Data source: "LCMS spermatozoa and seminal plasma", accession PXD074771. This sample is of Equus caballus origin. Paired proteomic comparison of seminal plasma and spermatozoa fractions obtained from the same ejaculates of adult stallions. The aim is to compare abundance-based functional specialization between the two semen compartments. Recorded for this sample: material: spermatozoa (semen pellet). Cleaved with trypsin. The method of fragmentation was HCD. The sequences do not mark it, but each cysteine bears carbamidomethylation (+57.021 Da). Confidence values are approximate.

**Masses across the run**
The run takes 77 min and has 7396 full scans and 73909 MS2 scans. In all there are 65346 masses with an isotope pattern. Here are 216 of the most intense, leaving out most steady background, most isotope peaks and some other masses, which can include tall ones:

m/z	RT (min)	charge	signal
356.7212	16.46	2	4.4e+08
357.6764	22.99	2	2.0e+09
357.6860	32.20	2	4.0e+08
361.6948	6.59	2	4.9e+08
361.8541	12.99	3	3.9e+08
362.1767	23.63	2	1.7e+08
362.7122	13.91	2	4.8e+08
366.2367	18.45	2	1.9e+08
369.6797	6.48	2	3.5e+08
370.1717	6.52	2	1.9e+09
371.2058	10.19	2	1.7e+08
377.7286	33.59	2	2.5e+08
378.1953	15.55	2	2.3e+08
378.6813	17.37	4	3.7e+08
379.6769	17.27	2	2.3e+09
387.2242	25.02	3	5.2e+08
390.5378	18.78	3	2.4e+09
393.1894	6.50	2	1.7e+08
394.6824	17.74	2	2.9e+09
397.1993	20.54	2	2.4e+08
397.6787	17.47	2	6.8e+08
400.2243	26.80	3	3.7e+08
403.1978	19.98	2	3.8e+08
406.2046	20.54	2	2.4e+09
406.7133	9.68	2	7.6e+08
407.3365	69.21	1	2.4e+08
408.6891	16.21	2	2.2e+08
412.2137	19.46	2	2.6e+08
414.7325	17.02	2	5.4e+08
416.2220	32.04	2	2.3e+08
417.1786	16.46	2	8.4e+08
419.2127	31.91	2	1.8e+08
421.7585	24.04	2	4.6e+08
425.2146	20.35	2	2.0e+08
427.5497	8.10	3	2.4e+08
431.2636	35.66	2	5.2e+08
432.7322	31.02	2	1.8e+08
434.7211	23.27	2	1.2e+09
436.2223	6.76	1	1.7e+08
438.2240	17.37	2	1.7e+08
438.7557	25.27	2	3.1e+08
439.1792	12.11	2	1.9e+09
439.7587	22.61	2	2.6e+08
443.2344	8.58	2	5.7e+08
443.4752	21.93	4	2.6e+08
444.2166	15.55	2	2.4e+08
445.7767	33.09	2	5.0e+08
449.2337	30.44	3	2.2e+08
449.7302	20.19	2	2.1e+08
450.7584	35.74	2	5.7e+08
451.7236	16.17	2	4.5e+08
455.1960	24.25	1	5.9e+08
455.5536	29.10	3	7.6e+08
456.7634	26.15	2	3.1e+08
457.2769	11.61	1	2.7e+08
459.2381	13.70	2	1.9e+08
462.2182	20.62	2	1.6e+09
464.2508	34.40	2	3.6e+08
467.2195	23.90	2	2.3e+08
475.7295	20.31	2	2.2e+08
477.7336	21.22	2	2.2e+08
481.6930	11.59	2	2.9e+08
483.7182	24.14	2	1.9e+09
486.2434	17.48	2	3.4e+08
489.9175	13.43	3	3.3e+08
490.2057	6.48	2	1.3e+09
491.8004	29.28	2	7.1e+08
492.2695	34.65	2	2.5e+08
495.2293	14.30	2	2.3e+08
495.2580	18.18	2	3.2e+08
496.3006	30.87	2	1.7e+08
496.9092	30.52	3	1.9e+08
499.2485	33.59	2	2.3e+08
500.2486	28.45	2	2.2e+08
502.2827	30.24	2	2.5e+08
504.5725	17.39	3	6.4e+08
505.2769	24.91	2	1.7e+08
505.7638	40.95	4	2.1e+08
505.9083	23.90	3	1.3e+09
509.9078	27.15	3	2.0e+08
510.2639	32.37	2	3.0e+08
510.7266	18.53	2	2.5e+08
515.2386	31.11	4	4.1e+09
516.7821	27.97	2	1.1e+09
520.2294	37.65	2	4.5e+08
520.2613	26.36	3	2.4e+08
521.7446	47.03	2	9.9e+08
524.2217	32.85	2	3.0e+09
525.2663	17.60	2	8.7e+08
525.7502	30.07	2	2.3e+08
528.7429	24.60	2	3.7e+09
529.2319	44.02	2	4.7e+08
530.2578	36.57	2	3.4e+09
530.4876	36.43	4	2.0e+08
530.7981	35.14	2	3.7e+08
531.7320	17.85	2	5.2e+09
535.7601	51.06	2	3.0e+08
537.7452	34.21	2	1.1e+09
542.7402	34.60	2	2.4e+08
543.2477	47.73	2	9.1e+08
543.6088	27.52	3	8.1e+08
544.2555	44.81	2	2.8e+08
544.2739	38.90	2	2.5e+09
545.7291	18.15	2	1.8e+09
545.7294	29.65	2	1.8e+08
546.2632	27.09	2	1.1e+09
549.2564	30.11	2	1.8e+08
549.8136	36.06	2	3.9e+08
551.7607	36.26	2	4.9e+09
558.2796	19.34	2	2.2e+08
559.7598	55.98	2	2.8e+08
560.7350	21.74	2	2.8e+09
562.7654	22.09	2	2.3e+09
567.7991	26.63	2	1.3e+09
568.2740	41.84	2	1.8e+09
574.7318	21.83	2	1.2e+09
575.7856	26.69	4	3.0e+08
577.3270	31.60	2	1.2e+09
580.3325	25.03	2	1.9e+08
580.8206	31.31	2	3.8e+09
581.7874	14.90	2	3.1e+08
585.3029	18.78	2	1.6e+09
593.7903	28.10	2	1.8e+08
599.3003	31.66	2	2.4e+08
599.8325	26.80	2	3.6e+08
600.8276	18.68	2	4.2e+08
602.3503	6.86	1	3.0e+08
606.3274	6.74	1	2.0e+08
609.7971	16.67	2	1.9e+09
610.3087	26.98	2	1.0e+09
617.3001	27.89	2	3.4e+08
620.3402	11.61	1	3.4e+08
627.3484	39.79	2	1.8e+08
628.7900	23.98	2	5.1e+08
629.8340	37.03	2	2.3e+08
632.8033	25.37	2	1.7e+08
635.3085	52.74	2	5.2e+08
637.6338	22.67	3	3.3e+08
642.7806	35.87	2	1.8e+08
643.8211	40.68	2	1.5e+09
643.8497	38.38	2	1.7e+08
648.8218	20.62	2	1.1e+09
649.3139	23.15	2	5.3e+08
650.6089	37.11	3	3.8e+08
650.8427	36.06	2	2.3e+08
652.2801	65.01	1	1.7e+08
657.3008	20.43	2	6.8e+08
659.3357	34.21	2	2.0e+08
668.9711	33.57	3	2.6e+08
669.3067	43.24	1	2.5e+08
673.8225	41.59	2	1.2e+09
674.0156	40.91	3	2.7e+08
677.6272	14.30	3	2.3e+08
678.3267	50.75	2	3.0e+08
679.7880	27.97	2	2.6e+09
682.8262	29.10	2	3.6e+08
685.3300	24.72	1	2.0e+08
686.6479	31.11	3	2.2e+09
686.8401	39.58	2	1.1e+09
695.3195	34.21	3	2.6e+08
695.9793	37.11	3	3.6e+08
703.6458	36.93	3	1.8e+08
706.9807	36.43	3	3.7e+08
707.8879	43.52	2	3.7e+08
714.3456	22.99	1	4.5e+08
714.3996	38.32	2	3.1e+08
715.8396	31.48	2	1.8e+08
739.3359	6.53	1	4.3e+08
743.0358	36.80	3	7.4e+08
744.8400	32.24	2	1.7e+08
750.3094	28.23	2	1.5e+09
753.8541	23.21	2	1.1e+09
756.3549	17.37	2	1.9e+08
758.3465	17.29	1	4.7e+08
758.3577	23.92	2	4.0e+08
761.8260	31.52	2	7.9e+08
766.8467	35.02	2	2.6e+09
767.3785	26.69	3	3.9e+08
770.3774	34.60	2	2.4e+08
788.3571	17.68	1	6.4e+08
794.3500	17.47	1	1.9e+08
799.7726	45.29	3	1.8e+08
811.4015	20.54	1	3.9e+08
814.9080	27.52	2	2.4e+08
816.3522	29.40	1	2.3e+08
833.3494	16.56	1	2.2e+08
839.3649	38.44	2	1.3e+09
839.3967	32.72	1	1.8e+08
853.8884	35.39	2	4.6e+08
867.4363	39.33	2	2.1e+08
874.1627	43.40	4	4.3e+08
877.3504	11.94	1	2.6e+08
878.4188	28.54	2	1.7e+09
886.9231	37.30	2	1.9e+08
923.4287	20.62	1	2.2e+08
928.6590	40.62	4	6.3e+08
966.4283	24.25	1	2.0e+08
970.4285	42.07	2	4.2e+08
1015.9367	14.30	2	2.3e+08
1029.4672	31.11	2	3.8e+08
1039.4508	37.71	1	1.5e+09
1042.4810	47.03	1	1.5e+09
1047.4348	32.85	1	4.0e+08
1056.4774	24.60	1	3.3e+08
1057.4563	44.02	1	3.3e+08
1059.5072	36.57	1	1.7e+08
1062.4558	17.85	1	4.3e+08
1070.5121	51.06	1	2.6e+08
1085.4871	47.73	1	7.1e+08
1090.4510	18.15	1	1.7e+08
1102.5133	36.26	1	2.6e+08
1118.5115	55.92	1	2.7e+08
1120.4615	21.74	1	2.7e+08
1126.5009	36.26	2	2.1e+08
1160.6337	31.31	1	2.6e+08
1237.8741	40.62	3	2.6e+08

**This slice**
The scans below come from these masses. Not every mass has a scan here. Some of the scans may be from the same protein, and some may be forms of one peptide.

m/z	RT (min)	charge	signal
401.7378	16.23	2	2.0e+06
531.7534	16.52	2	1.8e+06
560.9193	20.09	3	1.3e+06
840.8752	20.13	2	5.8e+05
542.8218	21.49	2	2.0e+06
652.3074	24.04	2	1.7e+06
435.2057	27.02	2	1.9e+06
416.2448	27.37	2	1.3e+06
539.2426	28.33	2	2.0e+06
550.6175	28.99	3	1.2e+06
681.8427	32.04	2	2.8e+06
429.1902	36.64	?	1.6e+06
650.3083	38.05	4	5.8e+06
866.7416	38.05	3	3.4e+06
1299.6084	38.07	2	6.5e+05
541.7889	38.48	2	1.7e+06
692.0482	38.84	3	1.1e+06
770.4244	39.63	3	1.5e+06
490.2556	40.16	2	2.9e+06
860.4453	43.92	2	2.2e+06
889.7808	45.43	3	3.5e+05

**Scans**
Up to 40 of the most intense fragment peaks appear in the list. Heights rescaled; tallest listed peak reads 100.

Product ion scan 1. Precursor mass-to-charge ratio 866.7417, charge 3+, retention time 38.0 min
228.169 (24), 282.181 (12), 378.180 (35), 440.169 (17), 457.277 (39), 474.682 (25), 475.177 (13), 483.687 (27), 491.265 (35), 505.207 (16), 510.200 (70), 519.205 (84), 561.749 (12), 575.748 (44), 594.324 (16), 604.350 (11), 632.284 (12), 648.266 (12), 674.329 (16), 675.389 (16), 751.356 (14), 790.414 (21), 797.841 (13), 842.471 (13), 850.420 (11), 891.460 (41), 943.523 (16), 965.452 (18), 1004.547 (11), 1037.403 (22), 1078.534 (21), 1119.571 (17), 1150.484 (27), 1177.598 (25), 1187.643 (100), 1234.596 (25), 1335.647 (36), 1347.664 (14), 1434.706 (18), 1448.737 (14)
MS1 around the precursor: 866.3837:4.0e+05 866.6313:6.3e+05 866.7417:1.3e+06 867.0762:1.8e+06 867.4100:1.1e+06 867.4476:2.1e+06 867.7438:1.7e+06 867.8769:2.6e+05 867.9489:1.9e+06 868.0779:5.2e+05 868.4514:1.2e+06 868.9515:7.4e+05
Proposed peptide: NHCHVACSALLTDDLTDAIICAK [very high]
Protein: Lysozyme D1 (LOC100055156, F7DXW1)
Peak assignments:
228.169 24 none
282.181 12 none
378.180 35 y3
440.169 17 b7²⁺
457.277 39 none
474.682 25 b8-H2O²⁺
475.177 13 b8-NH3²⁺
483.687 27 b8²⁺
491.265 35 y4
505.207 16 none
510.200 70 b9-H2O²⁺
519.205 84 b9²⁺
561.749 12 none
575.748 44 b10²⁺
594.324 16 none
604.350 11 y5
632.284 12 b11²⁺
648.266 12 b5
674.329 16 none
675.389 16 y6
751.356 14 none
790.414 21 y7
797.841 13 b14²⁺
842.471 13 none
850.420 11 none
891.460 41 y8
943.523 16 none
965.452 18 none
1004.547 11 y9
1037.403 22 b9
1078.534 21 none
1119.571 17 y10
1150.484 27 b10
1177.598 25 none
1187.643 100 none
1234.596 25 y11
1335.647 36 y12
1347.664 14 none
1434.706 18 none
1448.737 14 y13
Probably co-isolated: VSISCPFTSANLPNVK (2+), giving y4 at 457.277, y8 at 842.471, y9 at 943.523, y11 at 1187.643, y12 at 1347.664, y13 at 1434.706

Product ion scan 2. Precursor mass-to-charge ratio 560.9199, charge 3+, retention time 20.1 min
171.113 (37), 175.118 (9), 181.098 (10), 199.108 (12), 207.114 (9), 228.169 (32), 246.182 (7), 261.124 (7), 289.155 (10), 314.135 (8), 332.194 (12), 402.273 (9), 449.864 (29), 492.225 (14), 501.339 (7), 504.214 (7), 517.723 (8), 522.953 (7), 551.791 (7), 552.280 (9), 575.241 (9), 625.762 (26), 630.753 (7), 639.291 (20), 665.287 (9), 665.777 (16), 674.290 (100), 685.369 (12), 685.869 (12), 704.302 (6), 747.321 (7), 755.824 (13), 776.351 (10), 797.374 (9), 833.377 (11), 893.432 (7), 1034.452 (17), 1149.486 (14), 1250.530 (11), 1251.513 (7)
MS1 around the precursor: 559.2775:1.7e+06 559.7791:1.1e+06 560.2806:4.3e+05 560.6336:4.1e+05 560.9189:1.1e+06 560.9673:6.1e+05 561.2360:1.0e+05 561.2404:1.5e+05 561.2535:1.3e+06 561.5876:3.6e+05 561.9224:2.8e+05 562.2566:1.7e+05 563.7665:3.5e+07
Proposed peptide: VAYPTDSNGHFCGQK [very high]
Protein: Choline transporter-like protein (SLC44A5, A0A9L0T742)
Peak assignments:
171.113 37 b2
175.118 9 none
181.098 10 int. PT-H2O
199.108 12 int. PT
207.114 9 none
228.169 32 none
246.182 7 none
261.124 7 int. YP
289.155 10 none
314.135 8 int. PTD
332.194 12 y3
402.273 9 none
449.864 29 y12³⁺
492.225 14 y4
501.339 7 none
504.214 7 none
517.723 8 y9²⁺
522.953 7 none
551.791 7 none
552.280 9 none
575.241 9 y10²⁺
625.762 26 y11²⁺
630.753 7 none
639.291 20 y5
665.287 9 y12-H2O²⁺
665.777 16 y12-NH3²⁺
674.290 100 y12²⁺
685.369 12 none
685.869 12 none
704.302 6 none
747.321 7 y13-NH3²⁺
755.824 13 y13²⁺
776.351 10 y6
797.374 9 none
833.377 11 y7
893.432 7 none
1034.452 17 y9
1149.486 14 y10
1250.530 11 y11
1251.513 7 none

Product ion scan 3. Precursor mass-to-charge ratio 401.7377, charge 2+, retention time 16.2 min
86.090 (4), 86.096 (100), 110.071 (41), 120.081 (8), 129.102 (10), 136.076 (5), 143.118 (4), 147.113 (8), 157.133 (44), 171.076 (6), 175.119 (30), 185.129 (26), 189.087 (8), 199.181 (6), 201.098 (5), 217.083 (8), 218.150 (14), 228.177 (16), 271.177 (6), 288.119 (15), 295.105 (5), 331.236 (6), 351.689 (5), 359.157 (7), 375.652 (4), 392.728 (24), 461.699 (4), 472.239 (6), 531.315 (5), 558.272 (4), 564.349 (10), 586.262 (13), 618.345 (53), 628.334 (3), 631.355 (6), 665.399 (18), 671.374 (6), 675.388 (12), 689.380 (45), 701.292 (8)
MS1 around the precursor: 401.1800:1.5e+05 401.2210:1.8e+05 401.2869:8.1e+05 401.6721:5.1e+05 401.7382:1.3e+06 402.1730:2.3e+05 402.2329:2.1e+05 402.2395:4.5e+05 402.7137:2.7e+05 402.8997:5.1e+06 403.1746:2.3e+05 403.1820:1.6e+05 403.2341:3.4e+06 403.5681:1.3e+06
Proposed peptide: LASEALAK [very high]
Protein: Inositol polyphosphate 1-phosphatase (INPP1, F6SRK4)
Peak assignments:
86.090 4 none
86.096 100 immonium L/I
110.071 41 none
120.081 8 none
129.102 10 y1-H2O
136.076 5 none
143.118 4 none
147.113 8 y1
157.133 44 a2
171.076 6 none
175.119 30 none
185.129 26 b2
189.087 8 int. SE-CO
199.181 6 none
201.098 5 none
217.083 8 int. SE
218.150 14 y2
228.177 16 none
271.177 6 none
288.119 15 int. ASE
295.105 5 none
331.236 6 y3
351.689 5 none
359.157 7 int. ASEA
375.652 4 none
392.728 24 prec-H2O²⁺
461.699 4 none
472.239 6 b5
531.315 5 y5
558.272 4 none
564.349 10 none
586.262 13 none
618.345 53 y6
628.334 3 none
631.355 6 none
665.399 18 none
671.374 6 y7-H2O
675.388 12 none
689.380 45 y7
701.292 8 none

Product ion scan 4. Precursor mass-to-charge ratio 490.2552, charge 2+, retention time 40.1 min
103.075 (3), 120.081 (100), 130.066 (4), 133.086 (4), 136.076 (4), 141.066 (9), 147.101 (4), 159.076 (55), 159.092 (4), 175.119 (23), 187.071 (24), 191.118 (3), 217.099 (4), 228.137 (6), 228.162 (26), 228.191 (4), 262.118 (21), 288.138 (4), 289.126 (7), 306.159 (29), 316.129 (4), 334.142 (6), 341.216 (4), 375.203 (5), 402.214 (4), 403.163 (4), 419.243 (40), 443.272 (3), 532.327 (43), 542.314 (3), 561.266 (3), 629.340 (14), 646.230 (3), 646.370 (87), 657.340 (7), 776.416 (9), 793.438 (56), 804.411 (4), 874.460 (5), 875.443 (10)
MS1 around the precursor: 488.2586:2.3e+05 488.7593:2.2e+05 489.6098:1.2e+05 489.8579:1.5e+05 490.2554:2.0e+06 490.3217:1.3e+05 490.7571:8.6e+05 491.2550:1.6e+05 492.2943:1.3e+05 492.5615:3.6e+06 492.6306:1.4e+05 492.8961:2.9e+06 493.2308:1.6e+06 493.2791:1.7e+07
Proposed peptide: DAFNLLMR [very high]
Protein: Choline transporter-like protein (SLC44A5, A0A9L0T742)
Peak assignments:
103.075 3 none
120.081 100 immonium F
130.066 4 none
133.086 4 none
136.076 4 none
141.066 9 none
147.101 4 none
159.076 55 a2
159.092 4 none
175.119 23 y1
187.071 24 b2
191.118 3 none
217.099 4 none
228.137 6 none
228.162 26 none
228.191 4 none
262.118 21 int. FN
288.138 4 none
289.126 7 none
306.159 29 y2
316.129 4 b3-H2O
334.142 6 b3
341.216 4 int. NLL
375.203 5 int. FNL
402.214 4 y3-NH3
403.163 4 none
419.243 40 y3
443.272 3 none
532.327 43 y4
542.314 3 none
561.266 3 b5
629.340 14 y5-NH3
646.230 3 none
646.370 87 y5
657.340 7 none
776.416 9 y6-NH3
793.438 56 y6
804.411 4 none
874.460 5 none
875.443 10 none

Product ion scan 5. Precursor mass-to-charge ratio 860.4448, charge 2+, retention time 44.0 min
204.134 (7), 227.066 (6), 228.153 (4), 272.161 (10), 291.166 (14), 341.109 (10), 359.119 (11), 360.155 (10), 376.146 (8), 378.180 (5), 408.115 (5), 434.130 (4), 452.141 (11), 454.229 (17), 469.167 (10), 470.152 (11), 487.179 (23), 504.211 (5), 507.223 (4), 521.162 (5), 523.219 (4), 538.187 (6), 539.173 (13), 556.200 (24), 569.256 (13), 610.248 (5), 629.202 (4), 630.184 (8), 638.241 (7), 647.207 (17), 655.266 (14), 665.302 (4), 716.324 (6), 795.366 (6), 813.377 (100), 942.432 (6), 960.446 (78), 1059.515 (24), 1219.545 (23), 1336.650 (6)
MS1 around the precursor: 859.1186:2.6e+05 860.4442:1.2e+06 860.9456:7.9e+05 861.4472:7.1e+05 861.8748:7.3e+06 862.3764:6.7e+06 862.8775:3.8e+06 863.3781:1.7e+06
Proposed peptide: no confident match

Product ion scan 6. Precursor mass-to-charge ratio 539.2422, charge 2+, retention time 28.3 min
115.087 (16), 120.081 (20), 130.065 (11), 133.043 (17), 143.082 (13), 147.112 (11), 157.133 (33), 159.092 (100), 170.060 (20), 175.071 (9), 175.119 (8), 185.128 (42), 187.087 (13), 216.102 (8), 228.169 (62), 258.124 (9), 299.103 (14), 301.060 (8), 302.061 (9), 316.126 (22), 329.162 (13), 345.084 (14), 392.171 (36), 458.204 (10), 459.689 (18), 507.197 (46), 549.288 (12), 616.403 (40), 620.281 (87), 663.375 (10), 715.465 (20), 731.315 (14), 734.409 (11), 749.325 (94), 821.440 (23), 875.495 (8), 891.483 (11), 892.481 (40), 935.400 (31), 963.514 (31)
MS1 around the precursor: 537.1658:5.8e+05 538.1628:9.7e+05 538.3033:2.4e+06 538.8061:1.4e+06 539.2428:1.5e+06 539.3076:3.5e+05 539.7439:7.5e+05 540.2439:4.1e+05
Proposed peptide: AAWEIDCGR [very high]
Protein: Medium-chain specific acyl-CoA dehydrogenase, mitochondrial (ACADM, A0A3Q2HVF7)
Peak assignments:
115.087 16 a2
120.081 20 none
130.065 11 none
133.043 17 immonium C(cam)
143.082 13 b2
147.112 11 none
157.133 33 none
159.092 100 immonium W
170.060 20 none
175.071 9 none
175.119 8 y1
185.128 42 none
187.087 13 none
216.102 8 none
228.169 62 none
258.124 9 int. AW
299.103 14 none
301.060 8 none
302.061 9 none
316.126 22 none
329.162 13 b3
345.084 14 none
392.171 36 y3
458.204 10 b4
459.689 18 y7-NH3²⁺
507.197 46 y4
549.288 12 none
616.403 40 none
620.281 87 y5
663.375 10 none
715.465 20 none
731.315 14 y6-H2O
734.409 11 none
749.325 94 y6
821.440 23 none
875.495 8 none
891.483 11 none
892.481 40 none
935.400 31 y7
963.514 31 none

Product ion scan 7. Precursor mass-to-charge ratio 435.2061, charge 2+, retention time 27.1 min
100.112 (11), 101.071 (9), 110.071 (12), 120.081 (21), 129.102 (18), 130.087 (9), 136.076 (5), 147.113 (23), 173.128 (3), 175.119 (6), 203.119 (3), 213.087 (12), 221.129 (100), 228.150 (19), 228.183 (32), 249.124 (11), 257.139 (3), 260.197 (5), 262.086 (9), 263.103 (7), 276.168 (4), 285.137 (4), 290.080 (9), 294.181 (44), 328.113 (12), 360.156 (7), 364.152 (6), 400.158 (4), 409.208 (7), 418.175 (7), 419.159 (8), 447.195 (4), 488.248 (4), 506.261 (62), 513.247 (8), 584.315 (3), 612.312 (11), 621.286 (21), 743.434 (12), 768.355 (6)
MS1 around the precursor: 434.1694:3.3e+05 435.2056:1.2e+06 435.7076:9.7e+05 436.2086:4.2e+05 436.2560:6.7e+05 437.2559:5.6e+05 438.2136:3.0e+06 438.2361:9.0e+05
Proposed peptide: TFDPDFK [very high]
Protein: Choline transporter-like protein (SLC44A5, A0A9L0T742)
Peak assignments:
100.112 11 none
101.071 9 none
110.071 12 none
120.081 21 immonium F
129.102 18 y1-H2O
130.087 9 y1-NH3
136.076 5 none
147.113 23 y1
173.128 3 none
175.119 6 none
203.119 3 none
213.087 12 int. DP
221.129 100 a2
228.150 19 none
228.183 32 none
249.124 11 b2
257.139 3 none
260.197 5 none
262.086 9 none
263.103 7 int. FD
276.168 4 y2-H2O
285.137 4 none
290.080 9 none
294.181 44 y2
328.113 12 int. DPD
360.156 7 int. FDP
364.152 6 b3
400.158 4 none
409.208 7 y3
418.175 7 none
419.159 8 none
447.195 4 none
488.248 4 y4-H2O
506.261 62 y4
513.247 8 none
584.315 3 none
612.312 11 none
621.286 21 y5
743.434 12 none
768.355 6 y6

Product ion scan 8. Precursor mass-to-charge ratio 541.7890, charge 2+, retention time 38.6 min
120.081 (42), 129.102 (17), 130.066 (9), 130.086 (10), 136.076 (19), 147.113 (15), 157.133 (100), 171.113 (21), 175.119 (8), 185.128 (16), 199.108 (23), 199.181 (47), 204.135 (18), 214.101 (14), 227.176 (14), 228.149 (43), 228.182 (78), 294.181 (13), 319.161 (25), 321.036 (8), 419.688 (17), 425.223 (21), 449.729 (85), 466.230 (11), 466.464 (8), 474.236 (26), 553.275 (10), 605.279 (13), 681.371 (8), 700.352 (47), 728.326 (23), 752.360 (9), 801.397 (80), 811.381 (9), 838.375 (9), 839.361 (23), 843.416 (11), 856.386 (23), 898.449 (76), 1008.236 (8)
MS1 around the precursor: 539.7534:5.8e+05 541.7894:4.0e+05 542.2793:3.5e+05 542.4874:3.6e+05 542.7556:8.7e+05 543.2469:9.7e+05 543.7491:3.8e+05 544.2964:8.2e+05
Proposed peptide: AIPTFQMFK [very high]
Protein: Thioredoxin domain containing 8 (A0A9L0SY42)
Peak assignments:
120.081 42 immonium F
129.102 17 y1-H2O
130.066 9 none
130.086 10 y1-NH3
136.076 19 none
147.113 15 y1
157.133 100 a2
171.113 21 int. PT-CO
175.119 8 none
185.128 16 b2
199.108 23 int. PT
199.181 47 none
204.135 18 none
214.101 14 none
227.176 14 none
228.149 43 none
228.182 78 none
294.181 13 y2
319.161 25 none
321.036 8 none
419.688 17 none
425.223 21 y3
449.729 85 y7²⁺
466.230 11 none
466.464 8 none
474.236 26 int. PTFQ
553.275 10 y4
605.279 13 int. PTFQM
681.371 8 none
700.352 47 y5
728.326 23 none
752.360 9 none
801.397 80 y6
811.381 9 none
838.375 9 none
839.361 23 none
843.416 11 none
856.386 23 none
898.449 76 y7
1008.236 8 none

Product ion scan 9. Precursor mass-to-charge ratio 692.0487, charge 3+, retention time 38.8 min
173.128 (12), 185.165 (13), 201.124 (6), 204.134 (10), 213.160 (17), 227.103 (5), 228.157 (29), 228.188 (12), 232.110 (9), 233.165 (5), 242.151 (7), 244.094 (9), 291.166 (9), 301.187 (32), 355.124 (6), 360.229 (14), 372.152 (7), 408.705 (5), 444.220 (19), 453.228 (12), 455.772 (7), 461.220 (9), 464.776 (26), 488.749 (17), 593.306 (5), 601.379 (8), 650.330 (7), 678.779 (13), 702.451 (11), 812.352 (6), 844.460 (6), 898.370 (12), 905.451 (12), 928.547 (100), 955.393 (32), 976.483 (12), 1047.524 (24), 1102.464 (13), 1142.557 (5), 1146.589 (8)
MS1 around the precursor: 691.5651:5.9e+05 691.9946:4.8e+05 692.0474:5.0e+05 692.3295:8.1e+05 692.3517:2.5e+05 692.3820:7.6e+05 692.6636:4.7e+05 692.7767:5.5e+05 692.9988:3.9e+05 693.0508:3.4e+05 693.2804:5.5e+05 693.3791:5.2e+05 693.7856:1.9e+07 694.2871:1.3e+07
Proposed peptide: VHEQVGPSAAAVPETLLSLR [high]
Protein: Prominin 2 (PROM2, F6U065)
Peak assignments:
173.128 12 int. LS-CO
185.165 13 none
201.124 6 int. LS
204.134 10 none
213.160 17 none
227.103 5 int. PE
228.157 29 none
228.188 12 none
232.110 9 none
233.165 5 none
242.151 7 int. AAV
244.094 9 none
291.166 9 none
301.187 32 none
355.124 6 none
360.229 14 none
372.152 7 none
408.705 5 b8-H2O²⁺
444.220 19 b9-H2O²⁺
453.228 12 b9²⁺
455.772 7 y8-H2O²⁺
461.220 9 none
464.776 26 y8²⁺
488.749 17 b10²⁺
593.306 5 b5
601.379 8 none
650.330 7 b6
678.779 13 none
702.451 11 y6
812.352 6 none
844.460 6 none
898.370 12 none
905.451 12 b9
928.547 100 y8
955.393 32 none
976.483 12 b10
1047.524 24 b11
1102.464 13 none
1142.557 5 none
1146.589 8 b12

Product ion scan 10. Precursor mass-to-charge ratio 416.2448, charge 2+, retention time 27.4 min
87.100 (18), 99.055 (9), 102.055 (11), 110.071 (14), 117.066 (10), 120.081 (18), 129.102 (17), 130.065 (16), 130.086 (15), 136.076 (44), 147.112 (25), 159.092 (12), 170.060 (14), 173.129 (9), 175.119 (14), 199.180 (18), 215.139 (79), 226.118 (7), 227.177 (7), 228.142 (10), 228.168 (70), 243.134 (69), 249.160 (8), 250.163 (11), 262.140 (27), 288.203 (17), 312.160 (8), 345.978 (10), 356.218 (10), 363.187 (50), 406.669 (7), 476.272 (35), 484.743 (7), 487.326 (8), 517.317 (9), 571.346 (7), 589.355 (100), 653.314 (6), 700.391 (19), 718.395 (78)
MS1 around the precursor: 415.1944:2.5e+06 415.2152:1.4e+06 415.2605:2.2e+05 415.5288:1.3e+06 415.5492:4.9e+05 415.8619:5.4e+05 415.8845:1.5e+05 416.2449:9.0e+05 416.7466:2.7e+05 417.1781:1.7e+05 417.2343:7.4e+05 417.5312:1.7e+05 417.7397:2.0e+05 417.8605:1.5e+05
Proposed peptide: IELLTDK [high] / LELLTDK [very low]
These differ only by I and L, which have the same mass.
Protein: Sialate O-acetylesterase (SIAE, F7AJB8)
Peak assignments for the first candidate:
87.100 18 none
99.055 9 none
102.055 11 immonium E
110.071 14 none
117.066 10 none
120.081 18 none
129.102 17 y1-H2O
130.065 16 none
130.086 15 y1-NH3
136.076 44 none
147.112 25 y1
159.092 12 none
170.060 14 none
173.129 9 none
175.119 14 none
199.180 18 int. LL-CO
215.139 79 a2
226.118 7 none
227.177 7 int. LL
228.142 10 none
228.168 70 none
243.134 69 b2
249.160 8 none
250.163 11 none
262.140 27 y2
288.203 17 none
312.160 8 none
345.978 10 none
356.218 10 b3
363.187 50 y3
406.669 7 none
476.272 35 y4
484.743 7 none
487.326 8 none
517.317 9 none
571.346 7 y5-H2O
589.355 100 y5
653.314 6 none
700.391 19 y6-H2O
718.395 78 y6

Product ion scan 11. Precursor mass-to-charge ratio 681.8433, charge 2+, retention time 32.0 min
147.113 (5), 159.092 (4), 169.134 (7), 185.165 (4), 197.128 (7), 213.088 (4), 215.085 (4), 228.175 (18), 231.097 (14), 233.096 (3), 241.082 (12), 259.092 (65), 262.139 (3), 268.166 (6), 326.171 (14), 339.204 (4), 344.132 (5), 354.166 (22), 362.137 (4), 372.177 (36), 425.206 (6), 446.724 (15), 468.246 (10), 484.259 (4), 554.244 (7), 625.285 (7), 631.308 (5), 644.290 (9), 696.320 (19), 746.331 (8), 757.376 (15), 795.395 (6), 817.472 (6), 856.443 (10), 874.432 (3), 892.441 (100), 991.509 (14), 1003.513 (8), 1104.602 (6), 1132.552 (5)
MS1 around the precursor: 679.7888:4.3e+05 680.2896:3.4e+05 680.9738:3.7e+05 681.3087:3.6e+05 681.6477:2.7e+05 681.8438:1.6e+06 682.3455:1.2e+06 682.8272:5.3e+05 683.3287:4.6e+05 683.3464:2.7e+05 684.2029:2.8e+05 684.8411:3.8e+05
Proposed peptide: EEIVPVAAEYDK [very high]
Protein: Medium-chain specific acyl-CoA dehydrogenase, mitochondrial (ACADM, A0A3Q2HVF7)
Peak assignments:
147.113 5 y1
159.092 4 none
169.134 7 int. VP-CO
185.165 4 none
197.128 7 int. VP
213.088 4 none
215.085 4 none
228.175 18 none
231.097 14 a2
233.096 3 none
241.082 12 b2-H2O
259.092 65 b2
262.139 3 y2
268.166 6 int. PVA
326.171 14 none
339.204 4 int. PVAA
344.132 5 none
354.166 22 b3-H2O
362.137 4 none
372.177 36 b3
425.206 6 y3
446.724 15 y8²⁺
468.246 10 int. PVAAE
484.259 4 none
554.244 7 y4
625.285 7 y5
631.308 5 int. PVAAEY
644.290 9 none
696.320 19 y6
746.331 8 none
757.376 15 none
795.395 6 y7
817.472 6 none
856.443 10 none
874.432 3 y8-H2O
892.441 100 y8
991.509 14 y9
1003.513 8 none
1104.602 6 y10
1132.552 5 none
Probably co-isolated: MTEFVLCATHR (2+), giving b2 at 233.096, b3 at 362.137, y5 at 644.290, y6 at 757.376, y7 at 856.443, y8 at 1003.513, y9 at 1132.552

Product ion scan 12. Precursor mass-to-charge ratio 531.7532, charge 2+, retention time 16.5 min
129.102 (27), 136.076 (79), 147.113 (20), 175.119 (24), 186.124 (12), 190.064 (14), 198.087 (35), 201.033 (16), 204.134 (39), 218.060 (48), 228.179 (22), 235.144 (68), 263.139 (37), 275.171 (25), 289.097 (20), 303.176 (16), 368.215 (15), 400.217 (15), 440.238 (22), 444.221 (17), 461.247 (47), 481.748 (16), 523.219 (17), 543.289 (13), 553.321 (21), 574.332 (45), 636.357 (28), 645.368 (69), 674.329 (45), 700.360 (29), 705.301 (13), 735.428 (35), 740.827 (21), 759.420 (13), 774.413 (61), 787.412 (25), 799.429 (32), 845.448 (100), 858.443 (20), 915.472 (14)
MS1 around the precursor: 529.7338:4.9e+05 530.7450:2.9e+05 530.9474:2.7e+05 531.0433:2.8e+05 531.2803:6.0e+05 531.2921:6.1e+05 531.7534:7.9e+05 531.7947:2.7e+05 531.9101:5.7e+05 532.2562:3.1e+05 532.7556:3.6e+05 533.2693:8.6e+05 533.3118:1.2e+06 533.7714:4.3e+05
Proposed peptide: GCAEALSQAR [very high]
Protein: Prominin 2 (PROM2, F6U065)
Peak assignments:
129.102 27 none
136.076 79 none
147.113 20 none
175.119 24 y1
186.124 12 none
190.064 14 a2
198.087 35 none
201.033 16 none
204.134 39 none
218.060 48 b2
228.179 22 none
235.144 68 none
263.139 37 none
275.171 25 none
289.097 20 b3
303.176 16 none
368.215 15 none
400.217 15 int. ALSQ
440.238 22 none
444.221 17 y4-NH3
461.247 47 y4
481.748 16 none
523.219 17 none
543.289 13 none
553.321 21 none
574.332 45 y5
636.357 28 none
645.368 69 y6
674.329 45 none
700.360 29 none
705.301 13 none
735.428 35 none
740.827 21 none
759.420 13 none
774.413 61 y7
787.412 25 none
799.429 32 none
845.448 100 y8
858.443 20 none
915.472 14 none
Probably co-isolated: RATDVMIAGK (2+), giving y1 at 147.113, y2 at 204.134, y3 at 275.171, b5 at 543.289, b6 at 674.329, b7 at 787.412, b9 at 915.472

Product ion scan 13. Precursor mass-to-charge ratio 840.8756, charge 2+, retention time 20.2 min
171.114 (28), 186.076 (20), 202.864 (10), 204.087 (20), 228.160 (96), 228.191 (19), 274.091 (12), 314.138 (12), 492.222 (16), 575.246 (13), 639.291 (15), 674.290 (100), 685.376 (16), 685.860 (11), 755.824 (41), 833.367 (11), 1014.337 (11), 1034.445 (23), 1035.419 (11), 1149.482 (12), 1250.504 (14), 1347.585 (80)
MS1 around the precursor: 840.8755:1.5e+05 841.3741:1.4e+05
The same neutral mass as scan 2, in a different charge state and at about the same time. Recurring here: scan 2's y5, y7, y9, y10, y10²⁺, y11, y12²⁺ and y13²⁺.
Proposed peptide: VAYPTDSNGHFCGQK [very high]
Protein: Choline transporter-like protein (SLC44A5, A0A9L0T742)
Peak assignments:
171.114 28 b2
186.076 20 none
202.864 10 none
204.087 20 none
228.160 96 none
228.191 19 none
274.091 12 none
314.138 12 none
492.222 16 y4
575.246 13 y10²⁺
639.291 15 y5
674.290 100 y12²⁺
685.376 16 none
685.860 11 none
755.824 41 y13²⁺
833.367 11 y7
1014.337 11 none
1034.445 23 y9
1035.419 11 none
1149.482 12 y10
1250.504 14 y11
1347.585 80 y12

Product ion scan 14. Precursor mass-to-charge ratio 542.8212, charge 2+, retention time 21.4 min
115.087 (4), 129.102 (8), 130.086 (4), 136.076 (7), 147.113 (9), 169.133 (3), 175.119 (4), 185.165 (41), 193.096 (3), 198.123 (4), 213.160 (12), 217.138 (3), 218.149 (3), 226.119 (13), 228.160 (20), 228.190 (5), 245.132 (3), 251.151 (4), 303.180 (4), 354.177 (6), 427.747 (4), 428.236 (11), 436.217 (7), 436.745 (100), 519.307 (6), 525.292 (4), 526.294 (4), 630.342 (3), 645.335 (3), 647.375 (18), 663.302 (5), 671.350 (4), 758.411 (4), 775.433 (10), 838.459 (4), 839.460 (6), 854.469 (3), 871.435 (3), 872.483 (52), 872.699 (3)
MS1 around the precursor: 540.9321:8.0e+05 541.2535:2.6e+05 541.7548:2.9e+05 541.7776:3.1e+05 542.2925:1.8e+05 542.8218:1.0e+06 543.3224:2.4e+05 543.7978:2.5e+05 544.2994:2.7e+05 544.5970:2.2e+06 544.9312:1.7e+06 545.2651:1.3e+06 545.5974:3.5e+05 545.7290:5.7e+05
Proposed peptide: VLPQQSLTAK [very high]
Protein: Prominin 2 (PROM2, F6U065)
Peak assignments:
115.087 4 none
129.102 8 y1-H2O
130.086 4 y1-NH3
136.076 7 none
147.113 9 y1
169.133 3 none
175.119 4 none
185.165 41 a2
193.096 3 none
198.123 4 int. PQ-CO
213.160 12 b2
217.138 3 none
218.149 3 y2
226.119 13 int. PQ
228.160 20 none
228.190 5 none
245.132 3 none
251.151 4 y5-H2O²⁺
303.180 4 none
354.177 6 int. PQQ
427.747 4 none
428.236 11 y8-NH3²⁺
436.217 7 none
436.745 100 y8²⁺
519.307 6 y5
525.292 4 none
526.294 4 none
630.342 3 y6-NH3
645.335 3 none
647.375 18 y6
663.302 5 none
671.350 4 none
758.411 4 y7-NH3
775.433 10 y7
838.459 4 none
839.460 6 none
854.469 3 y8-H2O
871.435 3 none
872.483 52 y8
872.699 3 none

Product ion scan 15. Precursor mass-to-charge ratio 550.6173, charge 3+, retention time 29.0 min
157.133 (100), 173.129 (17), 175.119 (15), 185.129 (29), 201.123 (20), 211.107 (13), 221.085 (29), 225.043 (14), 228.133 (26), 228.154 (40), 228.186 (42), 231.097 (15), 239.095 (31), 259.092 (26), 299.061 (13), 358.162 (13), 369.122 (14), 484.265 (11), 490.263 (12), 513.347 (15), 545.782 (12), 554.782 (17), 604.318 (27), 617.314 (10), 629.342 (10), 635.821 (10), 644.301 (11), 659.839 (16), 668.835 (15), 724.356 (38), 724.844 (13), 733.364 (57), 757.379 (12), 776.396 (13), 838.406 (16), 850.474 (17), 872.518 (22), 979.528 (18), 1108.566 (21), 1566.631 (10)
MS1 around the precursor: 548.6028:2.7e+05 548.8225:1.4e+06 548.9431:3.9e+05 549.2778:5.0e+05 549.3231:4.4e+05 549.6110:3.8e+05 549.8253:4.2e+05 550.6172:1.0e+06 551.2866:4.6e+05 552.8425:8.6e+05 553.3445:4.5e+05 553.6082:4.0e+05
Proposed peptide: ALEEVEESSRPYLK [high]
Protein: Prominin 2 (PROM2, F6U065)
Peak assignments:
157.133 100 a2
173.129 17 none
175.119 15 none
185.129 29 b2
201.123 20 none
211.107 13 none
221.085 29 none
225.043 14 none
228.133 26 none
228.154 40 none
228.186 42 none
231.097 15 int. EE-CO
239.095 31 none
259.092 26 int. EE
299.061 13 none
358.162 13 int. EEV
369.122 14 none
484.265 11 none
490.263 12 y8²⁺
513.347 15 none
545.782 12 y9-H2O²⁺
554.782 17 y9²⁺
604.318 27 y10²⁺
617.314 10 none
629.342 10 none
635.821 10 none
644.301 11 none
659.839 16 y11-H2O²⁺
668.835 15 y11²⁺
724.356 38 y12-H2O²⁺
724.844 13 y12-NH3²⁺
733.364 57 y12²⁺
757.379 12 none
776.396 13 none
838.406 16 none
850.474 17 y7
872.518 22 none
979.528 18 y8
1108.566 21 y9
1566.631 10 none

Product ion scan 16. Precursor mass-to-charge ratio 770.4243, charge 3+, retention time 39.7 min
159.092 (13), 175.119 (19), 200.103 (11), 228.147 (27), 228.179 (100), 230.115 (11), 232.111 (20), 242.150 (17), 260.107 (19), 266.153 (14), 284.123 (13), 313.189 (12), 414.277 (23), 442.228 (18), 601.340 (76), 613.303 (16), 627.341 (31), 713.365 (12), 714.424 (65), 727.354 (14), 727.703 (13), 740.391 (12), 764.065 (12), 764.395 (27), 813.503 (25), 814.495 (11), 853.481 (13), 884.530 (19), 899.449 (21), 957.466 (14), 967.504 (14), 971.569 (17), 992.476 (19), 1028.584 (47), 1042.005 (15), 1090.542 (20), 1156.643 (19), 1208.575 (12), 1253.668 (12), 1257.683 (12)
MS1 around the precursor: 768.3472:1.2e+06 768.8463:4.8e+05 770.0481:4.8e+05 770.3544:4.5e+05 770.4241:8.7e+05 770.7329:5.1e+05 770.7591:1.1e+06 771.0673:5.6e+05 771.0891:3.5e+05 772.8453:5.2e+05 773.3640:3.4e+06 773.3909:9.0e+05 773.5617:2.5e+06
Proposed peptide: LAQELQGLAQTQGSAVLGQQLR [very high]
Protein: Prominin 2 (PROM2, F6U065)
Peak assignments:
159.092 13 none
175.119 19 y1
200.103 11 int. AQ
228.147 27 none
228.179 100 none
230.115 11 int. QT
232.111 20 none
242.150 17 int. LQ
260.107 19 none
266.153 14 none
284.123 13 none
313.189 12 b3
414.277 23 none
442.228 18 b4
601.340 76 y5
613.303 16 none
627.341 31 none
713.365 12 none
714.424 65 y6
727.354 14 none
727.703 13 none
740.391 12 b7
764.065 12 none
764.395 27 none
813.503 25 y7
814.495 11 none
853.481 13 b8
884.530 19 y8
899.449 21 none
957.466 14 none
967.504 14 none
971.569 17 y9
992.476 19 none
1028.584 47 y10
1042.005 15 none
1090.542 20 none
1156.643 19 y11
1208.575 12 none
1253.668 12 none
1257.683 12 y12

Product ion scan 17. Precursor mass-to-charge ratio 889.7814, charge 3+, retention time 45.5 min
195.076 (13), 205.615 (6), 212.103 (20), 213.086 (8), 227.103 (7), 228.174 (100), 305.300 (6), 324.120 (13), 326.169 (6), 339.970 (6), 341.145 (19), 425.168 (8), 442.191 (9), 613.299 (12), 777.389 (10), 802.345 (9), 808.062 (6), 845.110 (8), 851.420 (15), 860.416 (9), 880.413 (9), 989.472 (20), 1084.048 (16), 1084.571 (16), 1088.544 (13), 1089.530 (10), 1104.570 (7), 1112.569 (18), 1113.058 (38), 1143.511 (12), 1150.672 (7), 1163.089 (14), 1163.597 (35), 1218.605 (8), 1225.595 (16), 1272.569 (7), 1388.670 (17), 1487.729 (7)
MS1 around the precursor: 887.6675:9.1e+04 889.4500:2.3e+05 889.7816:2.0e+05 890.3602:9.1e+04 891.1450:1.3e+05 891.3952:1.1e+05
Proposed peptide: NPETGPDLLQLVYHVENAGATGVDR as its M+2 isotope [high]
Protein: Inositol polyphosphate 1-phosphatase (INPP1, F6SRK4)
Peak assignments:
195.076 13 b2-NH3
205.615 6 none
212.103 20 b2
213.086 8 int. PD
227.103 7 int. PE
228.174 100 none
305.300 6 none
324.120 13 b3-NH3
326.169 6 int. PDL
339.970 6 none
341.145 19 b3
425.168 8 b4-NH3
442.191 9 b4
613.299 12 y12²⁺
777.389 10 none
802.345 9 none
808.062 6 none
845.110 8 none
851.420 15 none
860.416 9 y9
880.413 9 none
989.472 20 y10
1084.048 16 y20²⁺
1084.571 16 none
1088.544 13 y11
1089.530 10 none
1104.570 7 none
1112.569 18 y21²⁺
1113.058 38 none
1143.511 12 none
1150.672 7 none
1163.089 14 y22²⁺
1163.597 35 y22²⁺+i
1218.605 8 y23-H2O²⁺
1225.595 16 y12
1272.569 7 none
1388.670 17 y13
1487.729 7 y14

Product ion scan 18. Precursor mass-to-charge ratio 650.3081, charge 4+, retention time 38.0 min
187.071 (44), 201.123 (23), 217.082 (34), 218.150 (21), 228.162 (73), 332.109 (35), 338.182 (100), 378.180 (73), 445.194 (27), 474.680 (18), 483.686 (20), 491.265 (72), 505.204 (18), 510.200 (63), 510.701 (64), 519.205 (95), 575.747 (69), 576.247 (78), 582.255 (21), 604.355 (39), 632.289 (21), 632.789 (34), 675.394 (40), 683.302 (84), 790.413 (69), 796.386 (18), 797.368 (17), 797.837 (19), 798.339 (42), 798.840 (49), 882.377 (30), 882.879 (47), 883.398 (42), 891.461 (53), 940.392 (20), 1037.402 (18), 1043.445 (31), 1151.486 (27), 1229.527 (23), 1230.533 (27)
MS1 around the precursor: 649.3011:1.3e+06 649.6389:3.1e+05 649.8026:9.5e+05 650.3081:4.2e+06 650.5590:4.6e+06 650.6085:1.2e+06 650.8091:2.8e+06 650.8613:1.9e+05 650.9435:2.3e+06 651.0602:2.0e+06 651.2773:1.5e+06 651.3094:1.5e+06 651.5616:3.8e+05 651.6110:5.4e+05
Same neutral mass as scan 1, in a different charge state and at about the same time. Recurring here: scan 1's b11²⁺, b14²⁺, y3, y4, y5, y6, y7 and y8.
Proposed peptide: NHCHVACSALLTDDLTDAIICAK [very high]
Protein: Lysozyme D1 (LOC100055156, F7DXW1)
Peak assignments:
187.071 44 none
201.123 23 y2-NH3
217.082 34 int. TD
218.150 21 y2
228.162 73 none
332.109 35 int. TDD
338.182 100 none
378.180 73 y3
445.194 27 int. LTDD
474.680 18 b8-H2O²⁺
483.686 20 b8²⁺
491.265 72 y4
505.204 18 none
510.200 63 b9-H2O²⁺
510.701 64 b9-H2O²⁺+i
519.205 95 b9²⁺
575.747 69 b10²⁺
576.247 78 b10²⁺+i
582.255 21 none
604.355 39 y5
632.289 21 b11²⁺
632.789 34 none
675.394 40 y6
683.302 84 none
790.413 69 y7
796.386 18 none
797.368 17 none
797.837 19 b14²⁺
798.339 42 none
798.840 49 none
882.377 30 none
882.879 47 none
883.398 42 none
891.461 53 y8
940.392 20 none
1037.402 18 b9
1043.445 31 none
1151.486 27 none
1229.527 23 none
1230.533 27 none
Probably co-isolated: ADSFYHWCSLTEDYR (3+), giving b2 at 187.071, y2 at 338.182, y4 at 582.255, y5 at 683.302, y6 at 796.386, y8 at 1043.445, y9 at 1229.527

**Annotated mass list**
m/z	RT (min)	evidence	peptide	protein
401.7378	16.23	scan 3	LASEALAK	INPP1
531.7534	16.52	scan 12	GCAEALSQAR	PROM2
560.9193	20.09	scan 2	VAYPTDSNGHFCGQK	SLC44A5
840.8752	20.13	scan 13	VAYPTDSNGHFCGQK	SLC44A5
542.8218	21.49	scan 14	VLPQQSLTAK	PROM2
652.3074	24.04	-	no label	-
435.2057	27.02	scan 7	TFDPDFK	SLC44A5
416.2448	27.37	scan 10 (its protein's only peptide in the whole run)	IELLTDK	SIAE (rests on one peptide)
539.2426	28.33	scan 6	AAWEIDCGR	ACADM
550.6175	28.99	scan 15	ALEEVEESSRPYLK	PROM2
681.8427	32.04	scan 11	EEIVPVAAEYDK	ACADM
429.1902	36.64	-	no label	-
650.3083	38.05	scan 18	NHCHVACSALLTDDLTDAIICAK	Lysozyme D1 (F7DXW1)
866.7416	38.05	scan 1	NHCHVACSALLTDDLTDAIICAK	Lysozyme D1 (F7DXW1)
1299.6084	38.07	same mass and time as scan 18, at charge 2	NHCHVACSALLTDDLTDAIICAK	Lysozyme D1 (F7DXW1)
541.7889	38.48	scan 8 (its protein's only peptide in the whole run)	AIPTFQMFK	Thioredoxin domain containing 8 (A0A9L0SY42) (rests on one peptide)
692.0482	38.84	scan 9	VHEQVGPSAAAVPETLLSLR	PROM2
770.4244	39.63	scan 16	LAQELQGLAQTQGSAVLGQQLR	PROM2
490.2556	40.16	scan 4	DAFNLLMR	SLC44A5
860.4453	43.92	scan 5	no label	-
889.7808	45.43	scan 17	NPETGPDLLQLVYHVENAGATGVDR as its M+2 isotope	INPP1

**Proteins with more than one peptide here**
- Scans 2, 4, 7 and 13: 3 peptides of Choline transporter-like protein (SLC44A5, A0A9L0T742). These scans cover residues 74-80, 120-134 and 643-650 of its 770 residues.
- Scans 3 and 17: 2 peptides of Inositol polyphosphate 1-phosphatase (INPP1, F6SRK4). These scans cover residues 123-130 and 351-375 of its 407 residues.
- Scans 6 and 11: 2 peptides of Medium-chain specific acyl-CoA dehydrogenase, mitochondrial (ACADM, A0A3Q2HVF7). These scans cover residues 64-75 and 346-354 of its 427 residues.
- Scans 9, 12, 14, 15 and 16: 5 peptides of Prominin 2 (PROM2, F6U065). These scans cover residues 256-275, 382-391, 479-492, 714-735 and 749-758 of its 910 residues.